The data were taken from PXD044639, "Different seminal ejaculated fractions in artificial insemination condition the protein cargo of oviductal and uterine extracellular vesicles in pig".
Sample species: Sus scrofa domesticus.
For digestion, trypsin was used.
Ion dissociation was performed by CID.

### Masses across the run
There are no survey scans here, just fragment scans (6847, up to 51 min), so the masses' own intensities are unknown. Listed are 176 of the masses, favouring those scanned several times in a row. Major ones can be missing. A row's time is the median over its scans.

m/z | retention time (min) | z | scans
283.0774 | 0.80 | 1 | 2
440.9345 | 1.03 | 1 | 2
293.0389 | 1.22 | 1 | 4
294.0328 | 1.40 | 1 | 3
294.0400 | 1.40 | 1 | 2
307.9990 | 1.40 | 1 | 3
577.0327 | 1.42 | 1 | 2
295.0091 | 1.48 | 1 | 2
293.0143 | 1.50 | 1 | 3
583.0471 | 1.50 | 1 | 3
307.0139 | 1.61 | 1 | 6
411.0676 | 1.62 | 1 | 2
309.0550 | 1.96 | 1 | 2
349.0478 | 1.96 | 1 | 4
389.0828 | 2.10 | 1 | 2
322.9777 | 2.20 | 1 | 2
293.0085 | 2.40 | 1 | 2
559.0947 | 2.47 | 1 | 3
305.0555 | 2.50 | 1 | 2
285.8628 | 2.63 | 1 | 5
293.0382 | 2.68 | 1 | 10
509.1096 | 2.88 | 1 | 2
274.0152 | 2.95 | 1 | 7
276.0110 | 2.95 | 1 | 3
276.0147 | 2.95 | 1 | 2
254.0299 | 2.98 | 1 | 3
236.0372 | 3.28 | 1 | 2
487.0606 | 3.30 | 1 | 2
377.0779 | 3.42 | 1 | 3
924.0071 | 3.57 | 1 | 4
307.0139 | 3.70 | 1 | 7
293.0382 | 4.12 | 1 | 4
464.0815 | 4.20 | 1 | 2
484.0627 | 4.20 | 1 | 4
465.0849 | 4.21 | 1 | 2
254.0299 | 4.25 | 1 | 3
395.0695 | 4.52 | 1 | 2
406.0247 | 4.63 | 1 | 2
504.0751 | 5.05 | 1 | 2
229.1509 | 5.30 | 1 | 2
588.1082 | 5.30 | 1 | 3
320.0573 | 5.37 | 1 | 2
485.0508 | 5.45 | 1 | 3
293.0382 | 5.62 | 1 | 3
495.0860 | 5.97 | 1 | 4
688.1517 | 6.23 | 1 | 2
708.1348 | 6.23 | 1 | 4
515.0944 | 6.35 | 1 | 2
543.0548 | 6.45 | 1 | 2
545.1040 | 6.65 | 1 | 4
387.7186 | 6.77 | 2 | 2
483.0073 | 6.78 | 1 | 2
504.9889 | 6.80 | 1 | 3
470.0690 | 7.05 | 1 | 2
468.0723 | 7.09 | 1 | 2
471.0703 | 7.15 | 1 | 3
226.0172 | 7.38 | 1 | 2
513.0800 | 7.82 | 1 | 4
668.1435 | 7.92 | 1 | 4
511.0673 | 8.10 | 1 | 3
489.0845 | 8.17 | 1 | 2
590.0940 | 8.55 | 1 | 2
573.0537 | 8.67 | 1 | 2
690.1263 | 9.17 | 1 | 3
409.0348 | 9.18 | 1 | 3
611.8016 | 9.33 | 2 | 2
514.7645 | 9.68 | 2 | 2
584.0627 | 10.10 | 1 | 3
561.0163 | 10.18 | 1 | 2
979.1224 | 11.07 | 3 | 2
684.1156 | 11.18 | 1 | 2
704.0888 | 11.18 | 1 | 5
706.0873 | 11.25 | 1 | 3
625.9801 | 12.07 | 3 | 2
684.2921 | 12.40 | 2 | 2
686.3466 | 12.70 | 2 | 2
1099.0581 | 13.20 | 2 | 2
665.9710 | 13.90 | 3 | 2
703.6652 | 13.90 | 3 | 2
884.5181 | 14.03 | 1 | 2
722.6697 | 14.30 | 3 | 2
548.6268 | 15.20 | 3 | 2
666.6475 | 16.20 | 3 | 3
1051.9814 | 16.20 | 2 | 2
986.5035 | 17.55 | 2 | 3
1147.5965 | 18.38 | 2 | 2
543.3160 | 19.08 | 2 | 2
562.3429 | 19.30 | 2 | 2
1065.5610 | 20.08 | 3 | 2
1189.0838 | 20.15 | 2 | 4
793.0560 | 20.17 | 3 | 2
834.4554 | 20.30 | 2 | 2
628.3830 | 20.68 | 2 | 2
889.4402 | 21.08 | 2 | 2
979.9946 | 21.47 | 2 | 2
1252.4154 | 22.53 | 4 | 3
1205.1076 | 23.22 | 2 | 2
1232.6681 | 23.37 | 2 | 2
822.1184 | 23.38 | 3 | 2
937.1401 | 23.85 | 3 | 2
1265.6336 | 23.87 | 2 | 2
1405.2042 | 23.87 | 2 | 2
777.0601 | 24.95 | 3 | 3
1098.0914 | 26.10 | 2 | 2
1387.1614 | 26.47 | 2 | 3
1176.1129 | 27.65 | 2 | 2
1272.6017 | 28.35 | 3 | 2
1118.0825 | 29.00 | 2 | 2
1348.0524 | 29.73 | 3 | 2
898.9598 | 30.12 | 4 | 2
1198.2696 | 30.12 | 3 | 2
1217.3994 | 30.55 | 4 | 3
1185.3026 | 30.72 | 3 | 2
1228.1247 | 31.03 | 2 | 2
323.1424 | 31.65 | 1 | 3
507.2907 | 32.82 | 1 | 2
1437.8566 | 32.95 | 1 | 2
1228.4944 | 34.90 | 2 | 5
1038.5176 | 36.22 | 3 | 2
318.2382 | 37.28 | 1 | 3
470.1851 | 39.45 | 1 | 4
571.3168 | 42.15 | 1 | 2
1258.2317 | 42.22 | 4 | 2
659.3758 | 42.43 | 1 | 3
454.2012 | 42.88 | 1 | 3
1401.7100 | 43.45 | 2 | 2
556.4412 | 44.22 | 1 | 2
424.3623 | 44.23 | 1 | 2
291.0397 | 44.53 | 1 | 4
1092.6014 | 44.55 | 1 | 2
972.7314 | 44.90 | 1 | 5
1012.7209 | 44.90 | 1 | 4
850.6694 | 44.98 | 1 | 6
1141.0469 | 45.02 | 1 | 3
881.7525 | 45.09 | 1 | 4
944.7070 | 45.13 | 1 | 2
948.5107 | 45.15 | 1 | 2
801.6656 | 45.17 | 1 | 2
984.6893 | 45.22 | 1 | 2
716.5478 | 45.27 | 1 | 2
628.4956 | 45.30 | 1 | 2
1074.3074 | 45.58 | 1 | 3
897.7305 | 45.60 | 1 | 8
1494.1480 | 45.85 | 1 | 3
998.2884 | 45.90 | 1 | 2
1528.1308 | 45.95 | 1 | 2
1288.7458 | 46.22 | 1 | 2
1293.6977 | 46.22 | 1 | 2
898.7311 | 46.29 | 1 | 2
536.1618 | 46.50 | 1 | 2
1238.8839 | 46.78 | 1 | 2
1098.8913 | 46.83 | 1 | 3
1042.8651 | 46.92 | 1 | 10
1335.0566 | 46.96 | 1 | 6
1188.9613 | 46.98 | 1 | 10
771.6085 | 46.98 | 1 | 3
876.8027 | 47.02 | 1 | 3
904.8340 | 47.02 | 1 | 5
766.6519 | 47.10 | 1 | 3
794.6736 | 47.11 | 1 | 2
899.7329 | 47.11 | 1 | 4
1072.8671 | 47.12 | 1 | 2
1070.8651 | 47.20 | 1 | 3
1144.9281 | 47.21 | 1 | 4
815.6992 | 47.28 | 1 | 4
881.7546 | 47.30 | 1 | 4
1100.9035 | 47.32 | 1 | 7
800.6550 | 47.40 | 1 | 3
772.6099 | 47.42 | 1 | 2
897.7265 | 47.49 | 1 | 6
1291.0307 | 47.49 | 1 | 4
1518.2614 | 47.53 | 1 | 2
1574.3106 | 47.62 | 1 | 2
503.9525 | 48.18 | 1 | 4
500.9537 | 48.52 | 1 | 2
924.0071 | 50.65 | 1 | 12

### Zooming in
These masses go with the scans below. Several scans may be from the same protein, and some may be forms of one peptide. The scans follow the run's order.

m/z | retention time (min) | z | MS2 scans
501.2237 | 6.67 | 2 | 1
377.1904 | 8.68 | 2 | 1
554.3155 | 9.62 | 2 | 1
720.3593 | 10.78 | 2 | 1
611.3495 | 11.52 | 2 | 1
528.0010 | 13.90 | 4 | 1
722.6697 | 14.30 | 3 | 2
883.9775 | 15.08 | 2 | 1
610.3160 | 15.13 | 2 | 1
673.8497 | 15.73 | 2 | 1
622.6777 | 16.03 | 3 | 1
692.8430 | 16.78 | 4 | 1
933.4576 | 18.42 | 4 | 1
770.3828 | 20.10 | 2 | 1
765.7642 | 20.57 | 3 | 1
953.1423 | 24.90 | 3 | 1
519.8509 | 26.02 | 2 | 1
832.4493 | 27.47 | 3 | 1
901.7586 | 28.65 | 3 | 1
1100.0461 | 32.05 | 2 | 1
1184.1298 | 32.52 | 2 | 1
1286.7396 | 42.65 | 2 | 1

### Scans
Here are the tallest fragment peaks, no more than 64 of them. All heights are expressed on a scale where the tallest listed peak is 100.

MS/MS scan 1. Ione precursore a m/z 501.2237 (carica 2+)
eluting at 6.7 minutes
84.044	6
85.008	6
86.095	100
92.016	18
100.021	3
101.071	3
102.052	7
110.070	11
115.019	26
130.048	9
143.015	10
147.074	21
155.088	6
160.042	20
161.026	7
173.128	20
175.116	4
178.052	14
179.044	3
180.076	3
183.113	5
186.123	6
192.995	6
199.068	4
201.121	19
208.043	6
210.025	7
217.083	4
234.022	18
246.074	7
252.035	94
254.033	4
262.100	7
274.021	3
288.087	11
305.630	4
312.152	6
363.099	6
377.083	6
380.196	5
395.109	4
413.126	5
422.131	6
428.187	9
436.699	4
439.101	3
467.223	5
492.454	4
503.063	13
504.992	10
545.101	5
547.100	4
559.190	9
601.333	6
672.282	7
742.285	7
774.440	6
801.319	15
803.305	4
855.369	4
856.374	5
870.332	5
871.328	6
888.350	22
Top hit: LSELHC[Carbamidomethyl]DQ, probability 0.99
Fragment assignments: [(84.044, "immonium E-H2O"), (86.095, "immonium L/I"), (101.071, "immonium Q"), (110.070, "immonium H"), (130.048, "y(1)-NH3"), (147.074, "y(1)"), (173.128, "a(2)"), (183.113, "b(2)-H2O"), (201.121, "b(2)"), (217.083, "internal-SE"), (262.100, "y(2)"), (312.152, "b(3)-H2O"), (422.131, "y(3)"), (428.187, "b(7)^2"), (467.223, "internal-SELH"), (559.190, "y(4)"), (672.282, "y(5)"), (801.319, "y(6)"), (855.369, "b(7)"), (870.332, "y(7)-H2O"), (871.328, "y(7)-NH3"), (888.350, "y(7)")]

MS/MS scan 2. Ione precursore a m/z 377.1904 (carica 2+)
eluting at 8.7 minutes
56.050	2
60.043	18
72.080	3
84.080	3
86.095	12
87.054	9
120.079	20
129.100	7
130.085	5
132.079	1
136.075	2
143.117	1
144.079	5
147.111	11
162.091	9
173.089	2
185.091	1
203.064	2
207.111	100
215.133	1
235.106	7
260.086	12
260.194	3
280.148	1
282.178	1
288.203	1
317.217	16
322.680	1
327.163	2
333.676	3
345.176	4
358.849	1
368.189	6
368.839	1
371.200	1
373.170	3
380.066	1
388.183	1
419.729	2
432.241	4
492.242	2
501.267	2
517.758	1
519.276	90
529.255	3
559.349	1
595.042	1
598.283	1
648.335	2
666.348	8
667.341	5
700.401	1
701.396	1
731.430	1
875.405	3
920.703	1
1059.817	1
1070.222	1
Top hit: SFSDGLK, probability 0.99
Fragment assignments: [(60.043, "a(1)"), (84.080, "immonium K-NH3"), (86.095, "immonium L/I"), (120.079, "immonium F"), (129.100, "y(1)-H2O"), (130.085, "y(1)-NH3"), (147.111, "y(1)"), (203.064, "internal-SD"), (207.111, "a(2)"), (235.106, "b(2)"), (260.086, "internal-SDG"), (260.194, "y(2)"), (317.217, "y(3)"), (333.676, "y(6)^2"), (368.189, "p-H2O^2"), (373.170, "internal-SDGL"), (432.241, "y(4)"), (501.267, "y(5)-H2O"), (519.276, "y(5)"), (648.335, "y(6)-H2O"), (666.348, "y(6)")]

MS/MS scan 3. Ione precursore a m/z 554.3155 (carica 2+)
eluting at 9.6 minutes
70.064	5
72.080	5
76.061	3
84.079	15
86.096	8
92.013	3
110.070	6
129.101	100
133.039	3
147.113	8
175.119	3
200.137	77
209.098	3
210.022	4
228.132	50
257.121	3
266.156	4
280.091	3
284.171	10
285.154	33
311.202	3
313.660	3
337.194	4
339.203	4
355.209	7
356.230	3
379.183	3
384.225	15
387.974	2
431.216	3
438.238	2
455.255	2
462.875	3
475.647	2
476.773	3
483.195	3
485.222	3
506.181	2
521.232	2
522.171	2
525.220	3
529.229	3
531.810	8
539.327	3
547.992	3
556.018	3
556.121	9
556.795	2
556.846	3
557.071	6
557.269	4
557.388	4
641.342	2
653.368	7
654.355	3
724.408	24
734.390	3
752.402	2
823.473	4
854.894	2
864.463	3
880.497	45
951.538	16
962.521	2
Top hit: GVAGVANALAHK, probability 0.99
Fragment assignments: [(72.080, "immonium V"), (84.079, "immonium K-NH3"), (86.096, "immonium L/I"), (110.070, "immonium H"), (129.101, "a(2)"), (147.113, "y(1)"), (200.137, "a(3)"), (228.132, "b(3)"), (257.121, "internal-ANA"), (284.171, "y(2)"), (285.154, "b(4)"), (355.209, "y(3)"), (356.230, "a(5)"), (384.225, "b(5)"), (455.255, "b(6)"), (539.327, "y(5)"), (653.368, "y(6)"), (724.408, "y(7)"), (823.473, "y(8)"), (880.497, "y(9)"), (951.538, "y(10)")]

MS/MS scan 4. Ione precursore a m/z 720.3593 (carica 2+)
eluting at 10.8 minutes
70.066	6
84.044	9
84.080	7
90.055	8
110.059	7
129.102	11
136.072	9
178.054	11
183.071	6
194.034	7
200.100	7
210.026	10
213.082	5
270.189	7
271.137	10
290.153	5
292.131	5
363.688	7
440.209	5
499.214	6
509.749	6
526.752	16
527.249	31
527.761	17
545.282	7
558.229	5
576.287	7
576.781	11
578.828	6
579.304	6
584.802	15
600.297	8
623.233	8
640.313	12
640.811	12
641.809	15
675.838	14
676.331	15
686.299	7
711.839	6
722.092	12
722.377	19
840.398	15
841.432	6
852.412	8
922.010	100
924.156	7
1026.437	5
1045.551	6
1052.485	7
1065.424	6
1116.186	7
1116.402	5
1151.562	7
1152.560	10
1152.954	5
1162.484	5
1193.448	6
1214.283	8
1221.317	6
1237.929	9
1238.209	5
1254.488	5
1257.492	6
Top hit: RLGHDFNPDVQAA, probability 0.99
Fragment assignments: [(70.066, "immonium P"), (84.044, "immonium Q-NH3"), (90.055, "y(1)"), (270.189, "b(2)"), (363.688, "b(6)^2"), (526.752, "b(9)^2"), (576.287, "b(10)^2"), (579.304, "b(5)"), (600.297, "y(6)"), (640.313, "b(11)^2"), (640.811, "b(11)^2 iso1"), (675.838, "b(12)^2"), (711.839, "p-NH3^2"), (840.398, "b(7)"), (1052.485, "b(9)"), (1151.562, "b(10)"), (1152.560, "b(10) iso1")]

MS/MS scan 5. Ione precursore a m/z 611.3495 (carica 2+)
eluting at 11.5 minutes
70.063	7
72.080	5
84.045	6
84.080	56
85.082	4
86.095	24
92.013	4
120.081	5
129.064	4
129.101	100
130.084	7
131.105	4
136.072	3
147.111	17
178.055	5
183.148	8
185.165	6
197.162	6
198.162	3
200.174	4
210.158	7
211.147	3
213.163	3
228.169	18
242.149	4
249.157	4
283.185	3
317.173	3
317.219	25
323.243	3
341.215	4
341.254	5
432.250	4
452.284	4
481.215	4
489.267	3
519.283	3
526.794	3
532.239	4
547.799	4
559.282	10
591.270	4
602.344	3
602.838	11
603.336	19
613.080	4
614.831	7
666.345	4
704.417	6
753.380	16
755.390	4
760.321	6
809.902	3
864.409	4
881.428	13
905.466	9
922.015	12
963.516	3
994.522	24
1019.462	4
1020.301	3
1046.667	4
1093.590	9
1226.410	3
Compared with scan 2, the neutral mass is about 468.32 Da heavier. Recurring here: that scan's y(1), y(3), y(4), y(5) and y(6).
Top hit: KVLQSFSDGLK, probability 0.99
Fragment assignments: [(72.080, "immonium V"), (84.045, "immonium Q-NH3"), (84.080, "immonium K-NH3"), (85.082, "immonium K-NH3 iso1"), (86.095, "immonium L/I"), (120.081, "immonium F"), (129.101, "y(1)-H2O"), (130.084, "y(1)-NH3"), (147.111, "y(1)"), (200.174, "a(2)"), (210.158, "b(2)-H2O"), (211.147, "b(2)-NH3"), (228.169, "b(2)"), (317.219, "y(3)"), (323.243, "b(3)-H2O"), (341.215, "internal-VLQ"), (341.254, "b(3)"), (432.250, "y(4)"), (452.284, "b(4)-NH3"), (519.283, "y(5)"), (602.344, "p-H2O^2"), (602.838, "p-NH3^2"), (666.345, "y(6)"), (753.380, "y(7)"), (864.409, "y(8)-NH3"), (881.428, "y(8)"), (905.466, "b(8)"), (994.522, "y(9)"), (1093.590, "y(10)")]

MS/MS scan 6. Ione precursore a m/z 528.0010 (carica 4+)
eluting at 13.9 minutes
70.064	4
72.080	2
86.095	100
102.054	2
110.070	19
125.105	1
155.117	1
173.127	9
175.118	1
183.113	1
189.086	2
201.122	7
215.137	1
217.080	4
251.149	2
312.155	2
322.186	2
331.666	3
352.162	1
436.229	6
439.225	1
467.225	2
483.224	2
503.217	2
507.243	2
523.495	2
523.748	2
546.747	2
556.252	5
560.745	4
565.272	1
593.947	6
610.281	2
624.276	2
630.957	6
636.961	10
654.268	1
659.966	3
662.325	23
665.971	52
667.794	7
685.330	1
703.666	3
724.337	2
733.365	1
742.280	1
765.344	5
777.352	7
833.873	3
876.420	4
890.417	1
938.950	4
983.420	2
Top hit: LSELHC[Carbamidomethyl]DQLHVDPENFR, probability 0.99
Fragment assignments: [(70.064, "immonium P"), (72.080, "immonium V"), (86.095, "immonium L/I"), (102.054, "immonium E"), (110.070, "immonium H"), (173.127, "a(2)"), (175.118, "y(1)"), (183.113, "b(2)-H2O"), (189.086, "internal-SE-CO"), (201.122, "b(2)"), (217.080, "internal-SE"), (251.149, "internal-LH"), (312.155, "b(3)-H2O"), (322.186, "y(2)"), (331.666, "y(5)^2"), (352.162, "internal-HVD"), (436.229, "y(3)"), (467.225, "internal-SELH"), (483.224, "b(12)^3"), (507.243, "y(8)^2"), (523.495, "p-H2O^4"), (523.748, "p-NH3^4"), (556.252, "y(13)^3"), (565.272, "y(4)"), (593.947, "y(14)^3"), (636.961, "y(15)^3"), (662.325, "y(5)"), (665.971, "y(16)^3"), (685.330, "y(11)^2"), (703.666, "p^3"), (724.337, "b(12)^2"), (765.344, "y(12)^2"), (777.352, "y(6)"), (833.873, "y(13)^2"), (876.420, "y(7)"), (890.417, "y(14)^2"), (983.420, "b(8)")]

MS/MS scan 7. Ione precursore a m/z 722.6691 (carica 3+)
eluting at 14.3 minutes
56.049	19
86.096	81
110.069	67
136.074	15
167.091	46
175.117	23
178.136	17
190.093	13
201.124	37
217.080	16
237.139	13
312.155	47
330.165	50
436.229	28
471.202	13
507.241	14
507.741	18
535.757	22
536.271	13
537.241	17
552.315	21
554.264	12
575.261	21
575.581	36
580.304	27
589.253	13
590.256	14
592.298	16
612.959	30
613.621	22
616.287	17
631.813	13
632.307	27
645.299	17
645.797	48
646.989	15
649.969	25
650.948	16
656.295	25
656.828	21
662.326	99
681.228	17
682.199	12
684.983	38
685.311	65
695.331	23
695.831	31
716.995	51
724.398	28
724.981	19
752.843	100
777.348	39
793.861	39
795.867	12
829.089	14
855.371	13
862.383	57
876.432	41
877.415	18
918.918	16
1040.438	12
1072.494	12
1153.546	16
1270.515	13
Against scan 6, this peptide measures about 57.01 Da heavier. Shared peaks include scan 6's b(2), y(1), y(3), y(5), y(6) and y(7). Shifted by that mass, divided by the ion's charge: scan 6's b(12)^2 to 752.843, y(8)^2 to 535.757, y(12)^2 to 793.861, y(13)^2 to 862.383, y(14)^2 to 918.918.
Top hit: LSELHC[Carbamidomethyl]DQLH[Carbamidomethyl]VDPENFR, probability 0.55
Fragment assignments: [(86.096, "immonium L/I"), (110.069, "immonium H"), (175.117, "y(1)"), (201.124, "b(2)"), (217.080, "internal-SE"), (312.155, "b(3)-H2O"), (330.165, "b(3)"), (436.229, "y(3)"), (535.757, "y(8)^2"), (552.315, "a(5)"), (580.304, "b(5)"), (592.298, "y(9)^2"), (645.299, "y(5)-NH3"), (645.797, "b(10)^2"), (662.326, "y(5)"), (695.331, "b(11)^2"), (695.831, "b(11)^2 iso1"), (716.995, "p-NH3^3"), (752.843, "b(12)^2"), (777.348, "y(6)"), (793.861, "y(12)^2"), (855.371, "b(7)"), (862.383, "y(13)^2"), (876.432, "y(7)"), (918.918, "y(14)^2")]

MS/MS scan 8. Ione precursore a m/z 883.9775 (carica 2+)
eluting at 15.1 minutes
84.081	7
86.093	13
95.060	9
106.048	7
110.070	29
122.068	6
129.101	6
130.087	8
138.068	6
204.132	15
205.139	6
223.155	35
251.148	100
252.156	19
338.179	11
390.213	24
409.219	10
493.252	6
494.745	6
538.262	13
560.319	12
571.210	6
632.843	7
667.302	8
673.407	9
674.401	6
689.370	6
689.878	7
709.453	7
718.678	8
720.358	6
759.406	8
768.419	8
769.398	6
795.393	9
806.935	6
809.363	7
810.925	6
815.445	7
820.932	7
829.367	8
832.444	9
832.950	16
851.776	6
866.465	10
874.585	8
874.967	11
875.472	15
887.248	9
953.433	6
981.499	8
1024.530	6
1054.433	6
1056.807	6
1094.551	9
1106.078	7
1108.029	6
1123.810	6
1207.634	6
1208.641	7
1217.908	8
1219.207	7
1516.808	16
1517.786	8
Top hit: HLSAEEKEAVLGLWGK, probability 0.99
Fragment assignments: [(84.081, "immonium K-NH3"), (86.093, "immonium L/I"), (110.070, "immonium H"), (129.101, "y(1)-H2O"), (130.087, "y(1)-NH3"), (204.132, "y(2)"), (223.155, "a(2)"), (251.148, "b(2)"), (338.179, "b(3)"), (390.213, "y(3)"), (409.219, "b(4)"), (538.262, "b(5)"), (560.319, "y(5)"), (667.302, "b(6)"), (673.407, "y(6)"), (689.370, "b(13)^2"), (689.878, "b(13)^2 iso1"), (795.393, "b(7)"), (806.935, "y(15)-NH3^2"), (810.925, "b(15)^2"), (815.445, "y(15)^2"), (874.967, "p-H2O^2"), (875.472, "p-NH3^2"), (1094.551, "b(10)"), (1207.634, "b(11)"), (1208.641, "b(11) iso1"), (1516.808, "y(14)")]

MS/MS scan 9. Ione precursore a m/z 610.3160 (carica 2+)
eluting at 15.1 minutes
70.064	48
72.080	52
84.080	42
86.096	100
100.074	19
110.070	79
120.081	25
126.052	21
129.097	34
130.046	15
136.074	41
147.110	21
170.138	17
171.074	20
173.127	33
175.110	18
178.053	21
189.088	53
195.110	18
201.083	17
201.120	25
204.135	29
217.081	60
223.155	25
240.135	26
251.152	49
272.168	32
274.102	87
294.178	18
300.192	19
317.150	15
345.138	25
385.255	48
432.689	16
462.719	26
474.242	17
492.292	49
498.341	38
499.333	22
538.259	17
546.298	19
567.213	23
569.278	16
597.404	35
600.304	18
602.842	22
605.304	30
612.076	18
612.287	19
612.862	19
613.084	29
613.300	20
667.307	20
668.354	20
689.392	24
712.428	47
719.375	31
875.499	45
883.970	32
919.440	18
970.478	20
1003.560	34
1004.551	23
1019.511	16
Top hit: SEGAYDVILPR, probability 0.99
Fragment assignments: [(70.064, "immonium P"), (72.080, "immonium V"), (86.096, "immonium L/I"), (136.074, "immonium Y"), (189.088, "a(2)"), (217.081, "b(2)"), (272.168, "y(2)"), (274.102, "b(3)"), (345.138, "b(4)"), (385.255, "y(3)"), (498.341, "y(4)"), (597.404, "y(5)"), (712.428, "y(6)"), (875.499, "y(7)"), (1003.560, "y(9)")]

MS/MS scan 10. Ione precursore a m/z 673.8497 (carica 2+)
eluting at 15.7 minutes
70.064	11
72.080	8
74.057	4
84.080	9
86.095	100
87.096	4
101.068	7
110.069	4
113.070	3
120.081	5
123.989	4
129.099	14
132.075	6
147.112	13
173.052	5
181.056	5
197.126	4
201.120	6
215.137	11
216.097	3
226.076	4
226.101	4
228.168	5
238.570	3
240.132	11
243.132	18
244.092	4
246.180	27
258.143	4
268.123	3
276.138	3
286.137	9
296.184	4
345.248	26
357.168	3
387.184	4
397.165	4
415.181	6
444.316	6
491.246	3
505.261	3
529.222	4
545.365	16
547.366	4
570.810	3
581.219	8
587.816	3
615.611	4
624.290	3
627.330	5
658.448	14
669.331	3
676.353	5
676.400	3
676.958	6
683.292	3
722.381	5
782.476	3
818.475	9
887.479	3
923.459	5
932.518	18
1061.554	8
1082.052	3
Top hit: GDIENC[Carbamidomethyl]LTVVVK, probability 0.99
Fragment assignments: [(72.080, "immonium V"), (84.080, "immonium K-NH3"), (86.095, "immonium L/I"), (147.112, "y(1)"), (173.052, "b(2)"), (197.126, "internal-LT-H2O"), (215.137, "internal-LT"), (216.097, "internal-EN-CO"), (228.168, "y(2)-H2O"), (243.132, "internal-IE"), (244.092, "internal-EN"), (246.180, "y(2)"), (258.143, "a(3)"), (286.137, "b(3)"), (345.248, "y(3)"), (387.184, "a(4)"), (397.165, "b(4)-H2O"), (415.181, "b(4)"), (444.316, "y(4)"), (529.222, "b(5)"), (545.365, "y(5)"), (658.448, "y(6)"), (818.475, "y(7)"), (932.518, "y(8)"), (1061.554, "y(9)")]

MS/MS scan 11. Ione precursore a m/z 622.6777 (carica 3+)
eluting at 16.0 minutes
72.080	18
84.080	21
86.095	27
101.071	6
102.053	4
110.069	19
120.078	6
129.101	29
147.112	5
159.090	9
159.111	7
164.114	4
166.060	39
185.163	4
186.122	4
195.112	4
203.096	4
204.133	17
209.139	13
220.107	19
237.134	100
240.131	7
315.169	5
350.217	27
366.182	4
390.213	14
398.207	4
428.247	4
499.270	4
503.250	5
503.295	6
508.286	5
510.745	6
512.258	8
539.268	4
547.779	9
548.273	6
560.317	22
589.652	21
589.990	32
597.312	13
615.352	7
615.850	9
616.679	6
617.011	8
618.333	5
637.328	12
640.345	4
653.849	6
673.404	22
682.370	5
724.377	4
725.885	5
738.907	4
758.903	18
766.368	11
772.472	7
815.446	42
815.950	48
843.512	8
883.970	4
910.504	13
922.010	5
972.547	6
Compared with scan 8, the neutral mass is about 99.07 Da heavier. Shared peaks include scan 8's y(2), y(3), y(5), y(6) and y(15)^2. Moved by the same mass, divided by the ion's charge: scan 8's b(2) to 350.217 (b(3) here), b(4) to 508.286 (b(5) here), b(5) to 637.328 (b(6) here), b(6) to 766.368 (b(7) here), b(13)^2 to 738.907 (b(14)^2 here).
Top hit: VHLSAEEKEAVLGLWGK, probability 0.99
Fragment assignments: [(72.080, "immonium V"), (84.080, "immonium K-NH3"), (86.095, "immonium L/I"), (110.069, "immonium H"), (129.101, "y(1)-H2O"), (147.112, "y(1)"), (159.090, "immonium W"), (186.122, "y(2)-H2O"), (204.133, "y(2)"), (209.139, "a(2)"), (237.134, "b(2)"), (350.217, "b(3)"), (390.213, "y(3)"), (428.247, "internal-KEAV"), (503.250, "b(9)-H2O^2"), (503.295, "y(4)"), (508.286, "b(5)"), (512.258, "b(9)^2"), (539.268, "b(10)-NH3^2"), (547.779, "b(10)^2"), (560.317, "y(5)"), (589.652, "y(16)^3"), (589.990, "y(16)^3 iso1"), (597.312, "b(11)^2"), (615.352, "y(11)^2"), (615.850, "y(11)^2 iso1"), (616.679, "p-H2O^3"), (617.011, "p-H2O^3 iso1"), (637.328, "b(6)"), (653.849, "b(12)^2"), (673.404, "y(6)"), (682.370, "b(13)^2"), (738.907, "b(14)^2"), (758.903, "y(14)^2"), (766.368, "b(7)"), (772.472, "y(7)"), (815.446, "y(15)^2"), (815.950, "y(15)^2 iso1"), (843.512, "y(8)"), (883.970, "y(16)^2"), (972.547, "y(9)")]

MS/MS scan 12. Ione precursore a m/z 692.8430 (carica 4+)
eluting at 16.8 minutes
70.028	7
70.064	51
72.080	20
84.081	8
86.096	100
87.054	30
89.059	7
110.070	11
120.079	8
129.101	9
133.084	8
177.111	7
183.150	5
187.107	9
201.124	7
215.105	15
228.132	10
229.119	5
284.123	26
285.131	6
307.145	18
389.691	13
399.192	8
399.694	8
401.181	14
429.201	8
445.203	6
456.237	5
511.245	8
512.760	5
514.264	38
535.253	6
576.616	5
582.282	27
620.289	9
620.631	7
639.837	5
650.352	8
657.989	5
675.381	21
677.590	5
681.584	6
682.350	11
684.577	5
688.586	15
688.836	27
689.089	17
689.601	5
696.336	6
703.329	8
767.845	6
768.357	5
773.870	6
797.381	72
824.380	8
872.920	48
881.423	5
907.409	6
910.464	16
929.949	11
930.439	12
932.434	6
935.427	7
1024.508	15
Top hit: RDELPADLNPLEHDFVEDKEVC[Carbamidomethyl]K, probability 0.99
Fragment assignments: [(70.064, "immonium P"), (72.080, "immonium V"), (84.081, "immonium K-NH3"), (86.096, "immonium L/I"), (87.054, "immonium N"), (110.070, "immonium H"), (120.079, "immonium F"), (129.101, "y(1)-H2O"), (201.124, "internal-DL-CO"), (229.119, "internal-DL"), (284.123, "internal-PAD"), (307.145, "y(2)"), (389.691, "y(6)^2"), (399.192, "b(7)^2"), (399.694, "b(7)^2 iso1"), (401.181, "b(3)"), (445.203, "y(7)-H2O^2"), (512.760, "b(9)^2"), (514.264, "b(4)"), (535.253, "y(4)"), (582.282, "y(14)^3"), (620.289, "y(15)^3"), (657.989, "y(16)^3"), (682.350, "b(6)"), (688.586, "p-NH3^4"), (688.836, "p-NH3^4 iso1"), (689.089, "p-NH3^4 iso2"), (696.336, "y(17)^3"), (703.329, "y(11)^2"), (767.845, "y(12)^2"), (797.381, "b(7)"), (824.380, "y(13)^2"), (872.920, "y(14)^2"), (907.409, "y(7)"), (910.464, "b(8)"), (929.949, "y(15)^2"), (1024.508, "b(9)")]

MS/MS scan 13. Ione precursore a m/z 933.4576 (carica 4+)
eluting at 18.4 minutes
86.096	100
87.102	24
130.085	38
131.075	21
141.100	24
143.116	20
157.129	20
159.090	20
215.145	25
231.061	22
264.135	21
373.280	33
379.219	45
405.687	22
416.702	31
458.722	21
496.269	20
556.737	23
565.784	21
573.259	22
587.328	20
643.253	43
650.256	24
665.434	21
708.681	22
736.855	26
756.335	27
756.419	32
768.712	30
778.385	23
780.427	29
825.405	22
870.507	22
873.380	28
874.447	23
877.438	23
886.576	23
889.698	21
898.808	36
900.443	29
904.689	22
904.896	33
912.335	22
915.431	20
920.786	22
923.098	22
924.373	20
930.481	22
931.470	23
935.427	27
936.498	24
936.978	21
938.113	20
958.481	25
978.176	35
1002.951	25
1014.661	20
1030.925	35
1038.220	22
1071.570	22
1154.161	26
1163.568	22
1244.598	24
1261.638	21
Top hit: IEDSQPHIPLIDDTDLEEDAALKQNSSPPTSLNK, probability 0.60
Fragment assignments: [(86.096, "immonium L/I"), (130.085, "y(1)-NH3"), (565.784, "b(10)^2"), (573.259, "b(5)"), (756.419, "y(7)"), (900.443, "y(17)^2"), (930.481, "y(9)"), (1163.568, "y(32)^3"), (1244.598, "y(23)^2")]

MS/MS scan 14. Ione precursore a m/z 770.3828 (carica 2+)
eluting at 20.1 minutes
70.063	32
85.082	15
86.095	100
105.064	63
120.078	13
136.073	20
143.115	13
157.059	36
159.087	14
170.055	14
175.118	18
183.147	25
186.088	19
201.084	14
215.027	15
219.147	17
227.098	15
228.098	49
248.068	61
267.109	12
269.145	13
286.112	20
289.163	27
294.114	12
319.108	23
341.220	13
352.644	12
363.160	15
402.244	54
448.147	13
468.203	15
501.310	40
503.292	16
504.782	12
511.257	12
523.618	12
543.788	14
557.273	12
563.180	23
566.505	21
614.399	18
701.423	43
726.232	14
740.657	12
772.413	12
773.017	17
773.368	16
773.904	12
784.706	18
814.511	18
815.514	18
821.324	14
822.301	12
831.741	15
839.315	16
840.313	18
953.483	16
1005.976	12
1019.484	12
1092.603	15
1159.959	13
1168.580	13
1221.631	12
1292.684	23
Top hit: SC[Carbamidomethyl]AEDYLSLVLNR, probability 0.99
Fragment assignments: [(86.095, "immonium L/I"), (136.073, "immonium Y"), (175.118, "y(1)"), (201.084, "internal-AE"), (248.068, "b(2)"), (289.163, "y(2)"), (319.108, "b(3)"), (402.244, "y(3)"), (448.147, "b(4)"), (501.310, "y(4)"), (563.180, "b(5)"), (614.399, "y(5)"), (701.423, "y(6)"), (726.232, "b(6)"), (814.511, "y(7)"), (815.514, "y(7) iso1"), (821.324, "b(7)-H2O"), (839.315, "b(7)"), (1092.603, "y(9)"), (1221.631, "y(10)"), (1292.684, "y(11)")]

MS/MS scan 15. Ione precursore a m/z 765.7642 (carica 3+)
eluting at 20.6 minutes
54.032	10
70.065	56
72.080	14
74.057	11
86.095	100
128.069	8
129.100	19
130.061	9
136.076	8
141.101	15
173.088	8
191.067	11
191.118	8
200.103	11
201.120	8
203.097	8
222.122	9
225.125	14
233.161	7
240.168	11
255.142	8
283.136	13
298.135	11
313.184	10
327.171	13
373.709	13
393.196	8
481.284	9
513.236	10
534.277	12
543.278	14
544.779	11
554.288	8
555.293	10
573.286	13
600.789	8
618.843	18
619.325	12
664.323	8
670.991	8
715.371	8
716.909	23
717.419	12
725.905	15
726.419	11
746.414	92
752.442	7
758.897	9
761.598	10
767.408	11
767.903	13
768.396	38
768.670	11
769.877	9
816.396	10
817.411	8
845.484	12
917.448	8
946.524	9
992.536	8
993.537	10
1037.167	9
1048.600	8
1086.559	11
Top hit: AQLPLKVEVEEITVPAGFVQK, probability 0.90
Fragment assignments: [(70.065, "immonium P"), (72.080, "immonium V"), (86.095, "immonium L/I"), (129.100, "y(1)-H2O"), (200.103, "b(2)"), (201.120, "internal-TV"), (313.184, "b(3)"), (373.709, "y(7)^2"), (481.284, "b(9)-NH3^2"), (618.843, "b(11)^2"), (716.909, "b(13)-H2O^2"), (725.905, "b(13)^2"), (746.414, "y(7)"), (845.484, "y(8)"), (946.524, "y(9)"), (1048.600, "y(19)^2")]

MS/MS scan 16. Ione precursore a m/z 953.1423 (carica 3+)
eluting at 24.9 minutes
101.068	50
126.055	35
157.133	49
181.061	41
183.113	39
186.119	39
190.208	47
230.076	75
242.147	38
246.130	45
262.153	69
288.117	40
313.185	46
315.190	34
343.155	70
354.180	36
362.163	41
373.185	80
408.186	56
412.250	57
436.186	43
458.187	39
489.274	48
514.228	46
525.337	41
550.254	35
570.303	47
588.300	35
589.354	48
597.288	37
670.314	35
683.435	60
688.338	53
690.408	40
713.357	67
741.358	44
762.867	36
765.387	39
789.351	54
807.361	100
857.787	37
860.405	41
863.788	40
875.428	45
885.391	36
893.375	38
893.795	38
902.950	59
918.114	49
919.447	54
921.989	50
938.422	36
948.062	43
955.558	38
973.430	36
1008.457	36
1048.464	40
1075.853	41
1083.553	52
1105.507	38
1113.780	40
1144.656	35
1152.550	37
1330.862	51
Top hit: ESAFPFQPGSVVEVC[Carbamidomethyl]ISFGQTDLTIK picked at isotope +1, probability 0.55
Fragment assignments: [(288.117, "b(3)"), (514.228, "b(5)-H2O"), (589.354, "y(5)"), (789.351, "b(7)-H2O"), (807.361, "b(7)"), (1048.464, "b(10)")]

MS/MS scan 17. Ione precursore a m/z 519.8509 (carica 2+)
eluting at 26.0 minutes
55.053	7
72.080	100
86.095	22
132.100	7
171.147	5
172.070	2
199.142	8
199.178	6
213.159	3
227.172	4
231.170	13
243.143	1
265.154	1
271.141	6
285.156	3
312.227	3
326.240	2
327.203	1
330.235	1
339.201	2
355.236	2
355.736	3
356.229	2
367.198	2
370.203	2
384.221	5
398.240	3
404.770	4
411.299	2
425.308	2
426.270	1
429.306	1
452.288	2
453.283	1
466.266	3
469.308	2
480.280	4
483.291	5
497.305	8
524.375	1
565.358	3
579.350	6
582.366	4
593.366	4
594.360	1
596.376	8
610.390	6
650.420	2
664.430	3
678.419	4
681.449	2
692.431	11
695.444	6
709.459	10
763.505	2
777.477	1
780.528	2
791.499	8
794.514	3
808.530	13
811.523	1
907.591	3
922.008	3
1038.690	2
Top hit: LLGNVIVVVL, probability 0.80; else LLGNVLVVVL, probability 0.15
These differ only by I and L, which have the same mass.
Fragment assignments, assuming the first: [(72.080, "immonium V"), (86.095, "immonium L/I"), (132.100, "y(1)"), (171.147, "internal-VV-CO"), (172.070, "internal-GN"), (199.142, "internal-VV"), (199.178, "a(2)"), (213.159, "y(2)-H2O"), (227.172, "b(2)"), (231.170, "y(2)"), (271.141, "internal-GNV"), (285.156, "internal-LGN"), (312.227, "y(3)-H2O"), (327.203, "internal-NVI"), (330.235, "y(3)"), (384.221, "internal-LGNV"), (398.240, "b(4)"), (426.270, "internal-NVIV"), (429.306, "y(4)"), (469.308, "a(5)"), (480.280, "b(5)-NH3"), (497.305, "b(5)"), (593.366, "b(6)-NH3"), (610.390, "b(6)"), (692.431, "b(7)-NH3"), (709.459, "b(7)"), (780.528, "a(8)"), (791.499, "b(8)-NH3"), (808.530, "b(8)"), (907.591, "b(9)"), (1038.690, "p")]

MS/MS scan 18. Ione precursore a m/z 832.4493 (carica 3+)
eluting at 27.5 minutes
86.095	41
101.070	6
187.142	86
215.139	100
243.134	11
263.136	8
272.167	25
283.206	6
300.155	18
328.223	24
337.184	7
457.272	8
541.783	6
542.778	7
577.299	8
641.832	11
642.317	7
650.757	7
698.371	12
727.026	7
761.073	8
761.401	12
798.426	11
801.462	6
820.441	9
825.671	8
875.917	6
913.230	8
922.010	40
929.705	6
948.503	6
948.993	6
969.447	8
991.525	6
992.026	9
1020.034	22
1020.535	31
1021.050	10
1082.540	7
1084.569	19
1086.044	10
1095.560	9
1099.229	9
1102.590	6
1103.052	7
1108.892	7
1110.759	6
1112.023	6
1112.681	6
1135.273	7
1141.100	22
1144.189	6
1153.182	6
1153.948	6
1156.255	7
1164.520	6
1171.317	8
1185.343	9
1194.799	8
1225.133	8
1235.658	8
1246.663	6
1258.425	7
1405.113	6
Top hit: TLLEGSGLESILSIIHSC[Carbamidomethyl]LAEPR, probability 0.90
Fragment assignments: [(86.095, "immonium L/I"), (187.142, "a(2)"), (215.139, "b(2)"), (243.134, "internal-LE"), (272.167, "y(2)"), (300.155, "internal-LEG"), (328.223, "b(3)"), (457.272, "b(4)"), (541.783, "y(9)^2"), (641.832, "y(11)^2"), (698.371, "y(12)^2"), (798.426, "y(14)^2"), (969.447, "y(8)"), (991.525, "y(18)^2"), (992.026, "y(18)^2 iso1"), (1020.034, "y(19)^2"), (1020.535, "y(19)^2 iso1"), (1082.540, "y(9)"), (1084.569, "y(20)^2"), (1141.100, "y(21)^2")]

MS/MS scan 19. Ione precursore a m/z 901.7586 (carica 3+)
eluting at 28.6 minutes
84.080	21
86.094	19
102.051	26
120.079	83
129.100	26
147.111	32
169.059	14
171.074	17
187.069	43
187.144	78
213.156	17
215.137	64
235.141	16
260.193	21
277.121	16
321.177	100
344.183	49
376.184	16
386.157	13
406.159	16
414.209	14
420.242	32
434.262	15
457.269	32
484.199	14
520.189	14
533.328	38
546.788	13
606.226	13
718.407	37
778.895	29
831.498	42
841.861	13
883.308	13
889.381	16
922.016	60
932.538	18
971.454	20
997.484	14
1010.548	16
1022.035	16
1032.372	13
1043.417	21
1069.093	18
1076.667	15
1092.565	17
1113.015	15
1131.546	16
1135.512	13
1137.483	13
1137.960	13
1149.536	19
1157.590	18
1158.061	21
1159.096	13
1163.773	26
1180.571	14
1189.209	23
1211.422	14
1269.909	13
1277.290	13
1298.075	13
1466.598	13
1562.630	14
Top hit: TIELSDDDFLGEFEC[Carbamidomethyl]TLGQIVSSK, probability 0.99
Fragment assignments: [(84.080, "immonium K-NH3"), (86.094, "immonium L/I"), (120.079, "immonium F"), (147.111, "y(1)"), (187.144, "a(2)"), (215.137, "b(2)"), (321.177, "y(3)"), (344.183, "b(3)"), (376.184, "internal-DFL"), (406.159, "internal-EFE"), (420.242, "y(4)"), (457.269, "b(4)"), (533.328, "y(5)"), (546.788, "y(10)^2"), (718.407, "y(7)"), (831.498, "y(8)"), (889.381, "b(8)"), (932.538, "y(9)"), (1092.565, "y(10)"), (1149.536, "b(10)"), (1180.571, "y(21)^2")]

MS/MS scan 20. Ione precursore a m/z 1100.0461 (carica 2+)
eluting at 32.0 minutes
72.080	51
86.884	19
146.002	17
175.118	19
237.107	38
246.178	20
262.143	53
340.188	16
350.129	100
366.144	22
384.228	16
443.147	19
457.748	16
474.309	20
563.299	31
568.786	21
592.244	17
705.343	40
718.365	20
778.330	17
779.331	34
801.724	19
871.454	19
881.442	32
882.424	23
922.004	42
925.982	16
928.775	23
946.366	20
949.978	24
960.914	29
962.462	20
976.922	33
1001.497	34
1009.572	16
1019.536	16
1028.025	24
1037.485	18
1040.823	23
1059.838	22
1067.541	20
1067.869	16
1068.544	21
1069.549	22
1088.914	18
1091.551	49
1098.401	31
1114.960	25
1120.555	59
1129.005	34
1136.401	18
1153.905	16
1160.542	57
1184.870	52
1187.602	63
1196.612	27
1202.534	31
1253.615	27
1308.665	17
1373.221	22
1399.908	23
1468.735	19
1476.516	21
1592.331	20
Top hit: SFDELGEIIQSVYEDLVSR, probability 0.90
Fragment assignments: [(72.080, "immonium V"), (175.118, "y(1)"), (350.129, "b(3)"), (474.309, "y(4)"), (718.365, "y(6)"), (778.330, "b(7)"), (881.442, "y(7)"), (1067.541, "y(9)"), (1068.544, "y(9) iso1"), (1069.549, "y(9) iso2"), (1091.551, "p-NH3^2"), (1202.534, "b(11)-NH3"), (1308.665, "y(11)")]

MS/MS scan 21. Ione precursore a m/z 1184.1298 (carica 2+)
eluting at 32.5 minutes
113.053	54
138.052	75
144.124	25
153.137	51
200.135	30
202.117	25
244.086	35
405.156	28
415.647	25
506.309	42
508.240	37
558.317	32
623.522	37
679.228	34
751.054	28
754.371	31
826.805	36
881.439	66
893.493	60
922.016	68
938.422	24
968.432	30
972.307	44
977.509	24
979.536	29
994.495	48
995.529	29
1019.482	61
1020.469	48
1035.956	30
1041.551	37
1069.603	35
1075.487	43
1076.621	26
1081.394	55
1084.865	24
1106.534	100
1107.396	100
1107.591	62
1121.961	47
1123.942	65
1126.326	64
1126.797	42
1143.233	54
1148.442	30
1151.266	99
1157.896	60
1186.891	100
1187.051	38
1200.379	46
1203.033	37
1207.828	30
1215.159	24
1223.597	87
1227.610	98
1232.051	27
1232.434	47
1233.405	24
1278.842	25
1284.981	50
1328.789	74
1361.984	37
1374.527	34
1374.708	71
Top hit: DYLNLYVIPTLLEGLTELC[Carbamidomethyl]K, probability 0.60; else GVMLGGC[Carbamidomethyl]GDKSIRFRPTLVFR picked at isotope +1, probability 0.10
Different peptides fit this precursor.
Fragment assignments, assuming the first: [(881.439, "b(7)"), (977.509, "b(8)-NH3"), (979.536, "y(17)-H2O^2")]

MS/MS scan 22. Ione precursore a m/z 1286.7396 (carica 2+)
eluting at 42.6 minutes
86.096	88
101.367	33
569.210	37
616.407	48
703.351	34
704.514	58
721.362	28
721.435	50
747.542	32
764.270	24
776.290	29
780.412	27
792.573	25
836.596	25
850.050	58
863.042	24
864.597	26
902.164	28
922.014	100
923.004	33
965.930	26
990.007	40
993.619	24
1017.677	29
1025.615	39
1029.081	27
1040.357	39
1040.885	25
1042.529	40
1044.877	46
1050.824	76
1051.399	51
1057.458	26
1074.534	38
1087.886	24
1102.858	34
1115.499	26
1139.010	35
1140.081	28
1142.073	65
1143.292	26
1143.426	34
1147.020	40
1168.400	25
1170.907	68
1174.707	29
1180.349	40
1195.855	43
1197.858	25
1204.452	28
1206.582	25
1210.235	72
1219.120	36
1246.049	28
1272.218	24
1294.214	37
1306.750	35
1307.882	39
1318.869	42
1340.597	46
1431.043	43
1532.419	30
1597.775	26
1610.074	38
Top hit: SHIQGINLVQAKKLVESLPQEIK, probability 0.40
Fragment assignments: [(86.096, "immonium L/I"), (1025.615, "y(18)^2"), (1174.707, "y(21)^2")]

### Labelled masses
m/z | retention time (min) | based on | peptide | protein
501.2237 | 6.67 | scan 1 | LSELHC[Carbamidomethyl]DQ | HBB (or a close relative)
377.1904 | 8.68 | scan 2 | SFSDGLK | HBB (or a close relative)
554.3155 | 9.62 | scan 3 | GVAGVANALAHK | a variant or close relative of HBB
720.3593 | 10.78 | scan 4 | RLGHDFNPDVQAA | HBB (or a close relative)
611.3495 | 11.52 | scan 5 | KVLQSFSDGLK | HBB (or a close relative)
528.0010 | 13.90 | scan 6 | LSELHC[Carbamidomethyl]DQLHVDPENFR | HBB (or a close relative)
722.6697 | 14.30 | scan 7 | LSELHC[Carbamidomethyl]DQLH[Carbamidomethyl]VDPENFR (uncertain) | HBB (or a close relative), if the peptide is right
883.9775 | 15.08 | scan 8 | HLSAEEKEAVLGLWGK | HBB (or a close relative)
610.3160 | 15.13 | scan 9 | SEGAYDVILPR | GPRC5C
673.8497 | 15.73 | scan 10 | GDIENC[Carbamidomethyl]LTVVVK | ANXA1
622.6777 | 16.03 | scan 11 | VHLSAEEKEAVLGLWGK | HBB (or a close relative)
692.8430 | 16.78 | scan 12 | RDELPADLNPLEHDFVEDKEVC[Carbamidomethyl]K | ALB
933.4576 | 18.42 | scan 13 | IEDSQPHIPLIDDTDLEEDAALKQNSSPPTSLNK (uncertain) | Calcium-transporting ATPase (A0A8D1L1N1), if the peptide is right
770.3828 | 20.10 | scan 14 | SC[Carbamidomethyl]AEDYLSLVLNR | ALB
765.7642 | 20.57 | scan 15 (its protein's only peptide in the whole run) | AQLPLKVEVEEITVPAGFVQK | L-fucose kinase (A0A8D0QM25) (rests on one peptide)
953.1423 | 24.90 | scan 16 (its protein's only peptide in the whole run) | ESAFPFQPGSVVEVC[Carbamidomethyl]ISFGQTDLTIK picked at isotope +1 (uncertain) | LGALS1, if the peptide is right (rests on one peptide)
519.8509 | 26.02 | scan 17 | LLGNVIVVVL (I or L uncertain) | HBB (or a close relative)
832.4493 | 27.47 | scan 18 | TLLEGSGLESILSIIHSC[Carbamidomethyl]LAEPR | Fatty acid synthase (A0A4X1U8L3)
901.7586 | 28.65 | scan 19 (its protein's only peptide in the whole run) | TIELSDDDFLGEFEC[Carbamidomethyl]TLGQIVSSK | WWP1 (rests on one peptide)
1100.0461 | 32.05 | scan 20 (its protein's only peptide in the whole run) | SFDELGEIIQSVYEDLVSR | ACLY (rests on one peptide)
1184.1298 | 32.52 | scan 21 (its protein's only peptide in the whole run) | DYLNLYVIPTLLEGLTELC[Carbamidomethyl]K (uncertain) | NME5, if the peptide is right (rests on one peptide)
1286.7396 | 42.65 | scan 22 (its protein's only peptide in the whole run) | SHIQGINLVQAKKLVESLPQEIK (only a guess) | Large ribosomal subunit protein bL12m (A0A8D0SYT6), if the peptide is right (rests on one peptide)

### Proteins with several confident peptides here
- Scans 1, 2, 3, 4, 5, 6, 8, 11 and 17: 9 peptides of Hemoglobin subunit beta (HBB, P02067) or of its close relatives. Scan 7 may belong here too.
- Scans 12 and 14: 2 peptides of Albumin (ALB, P08835). These scans cover residues 318-340 and 470-482 of its 607 residues.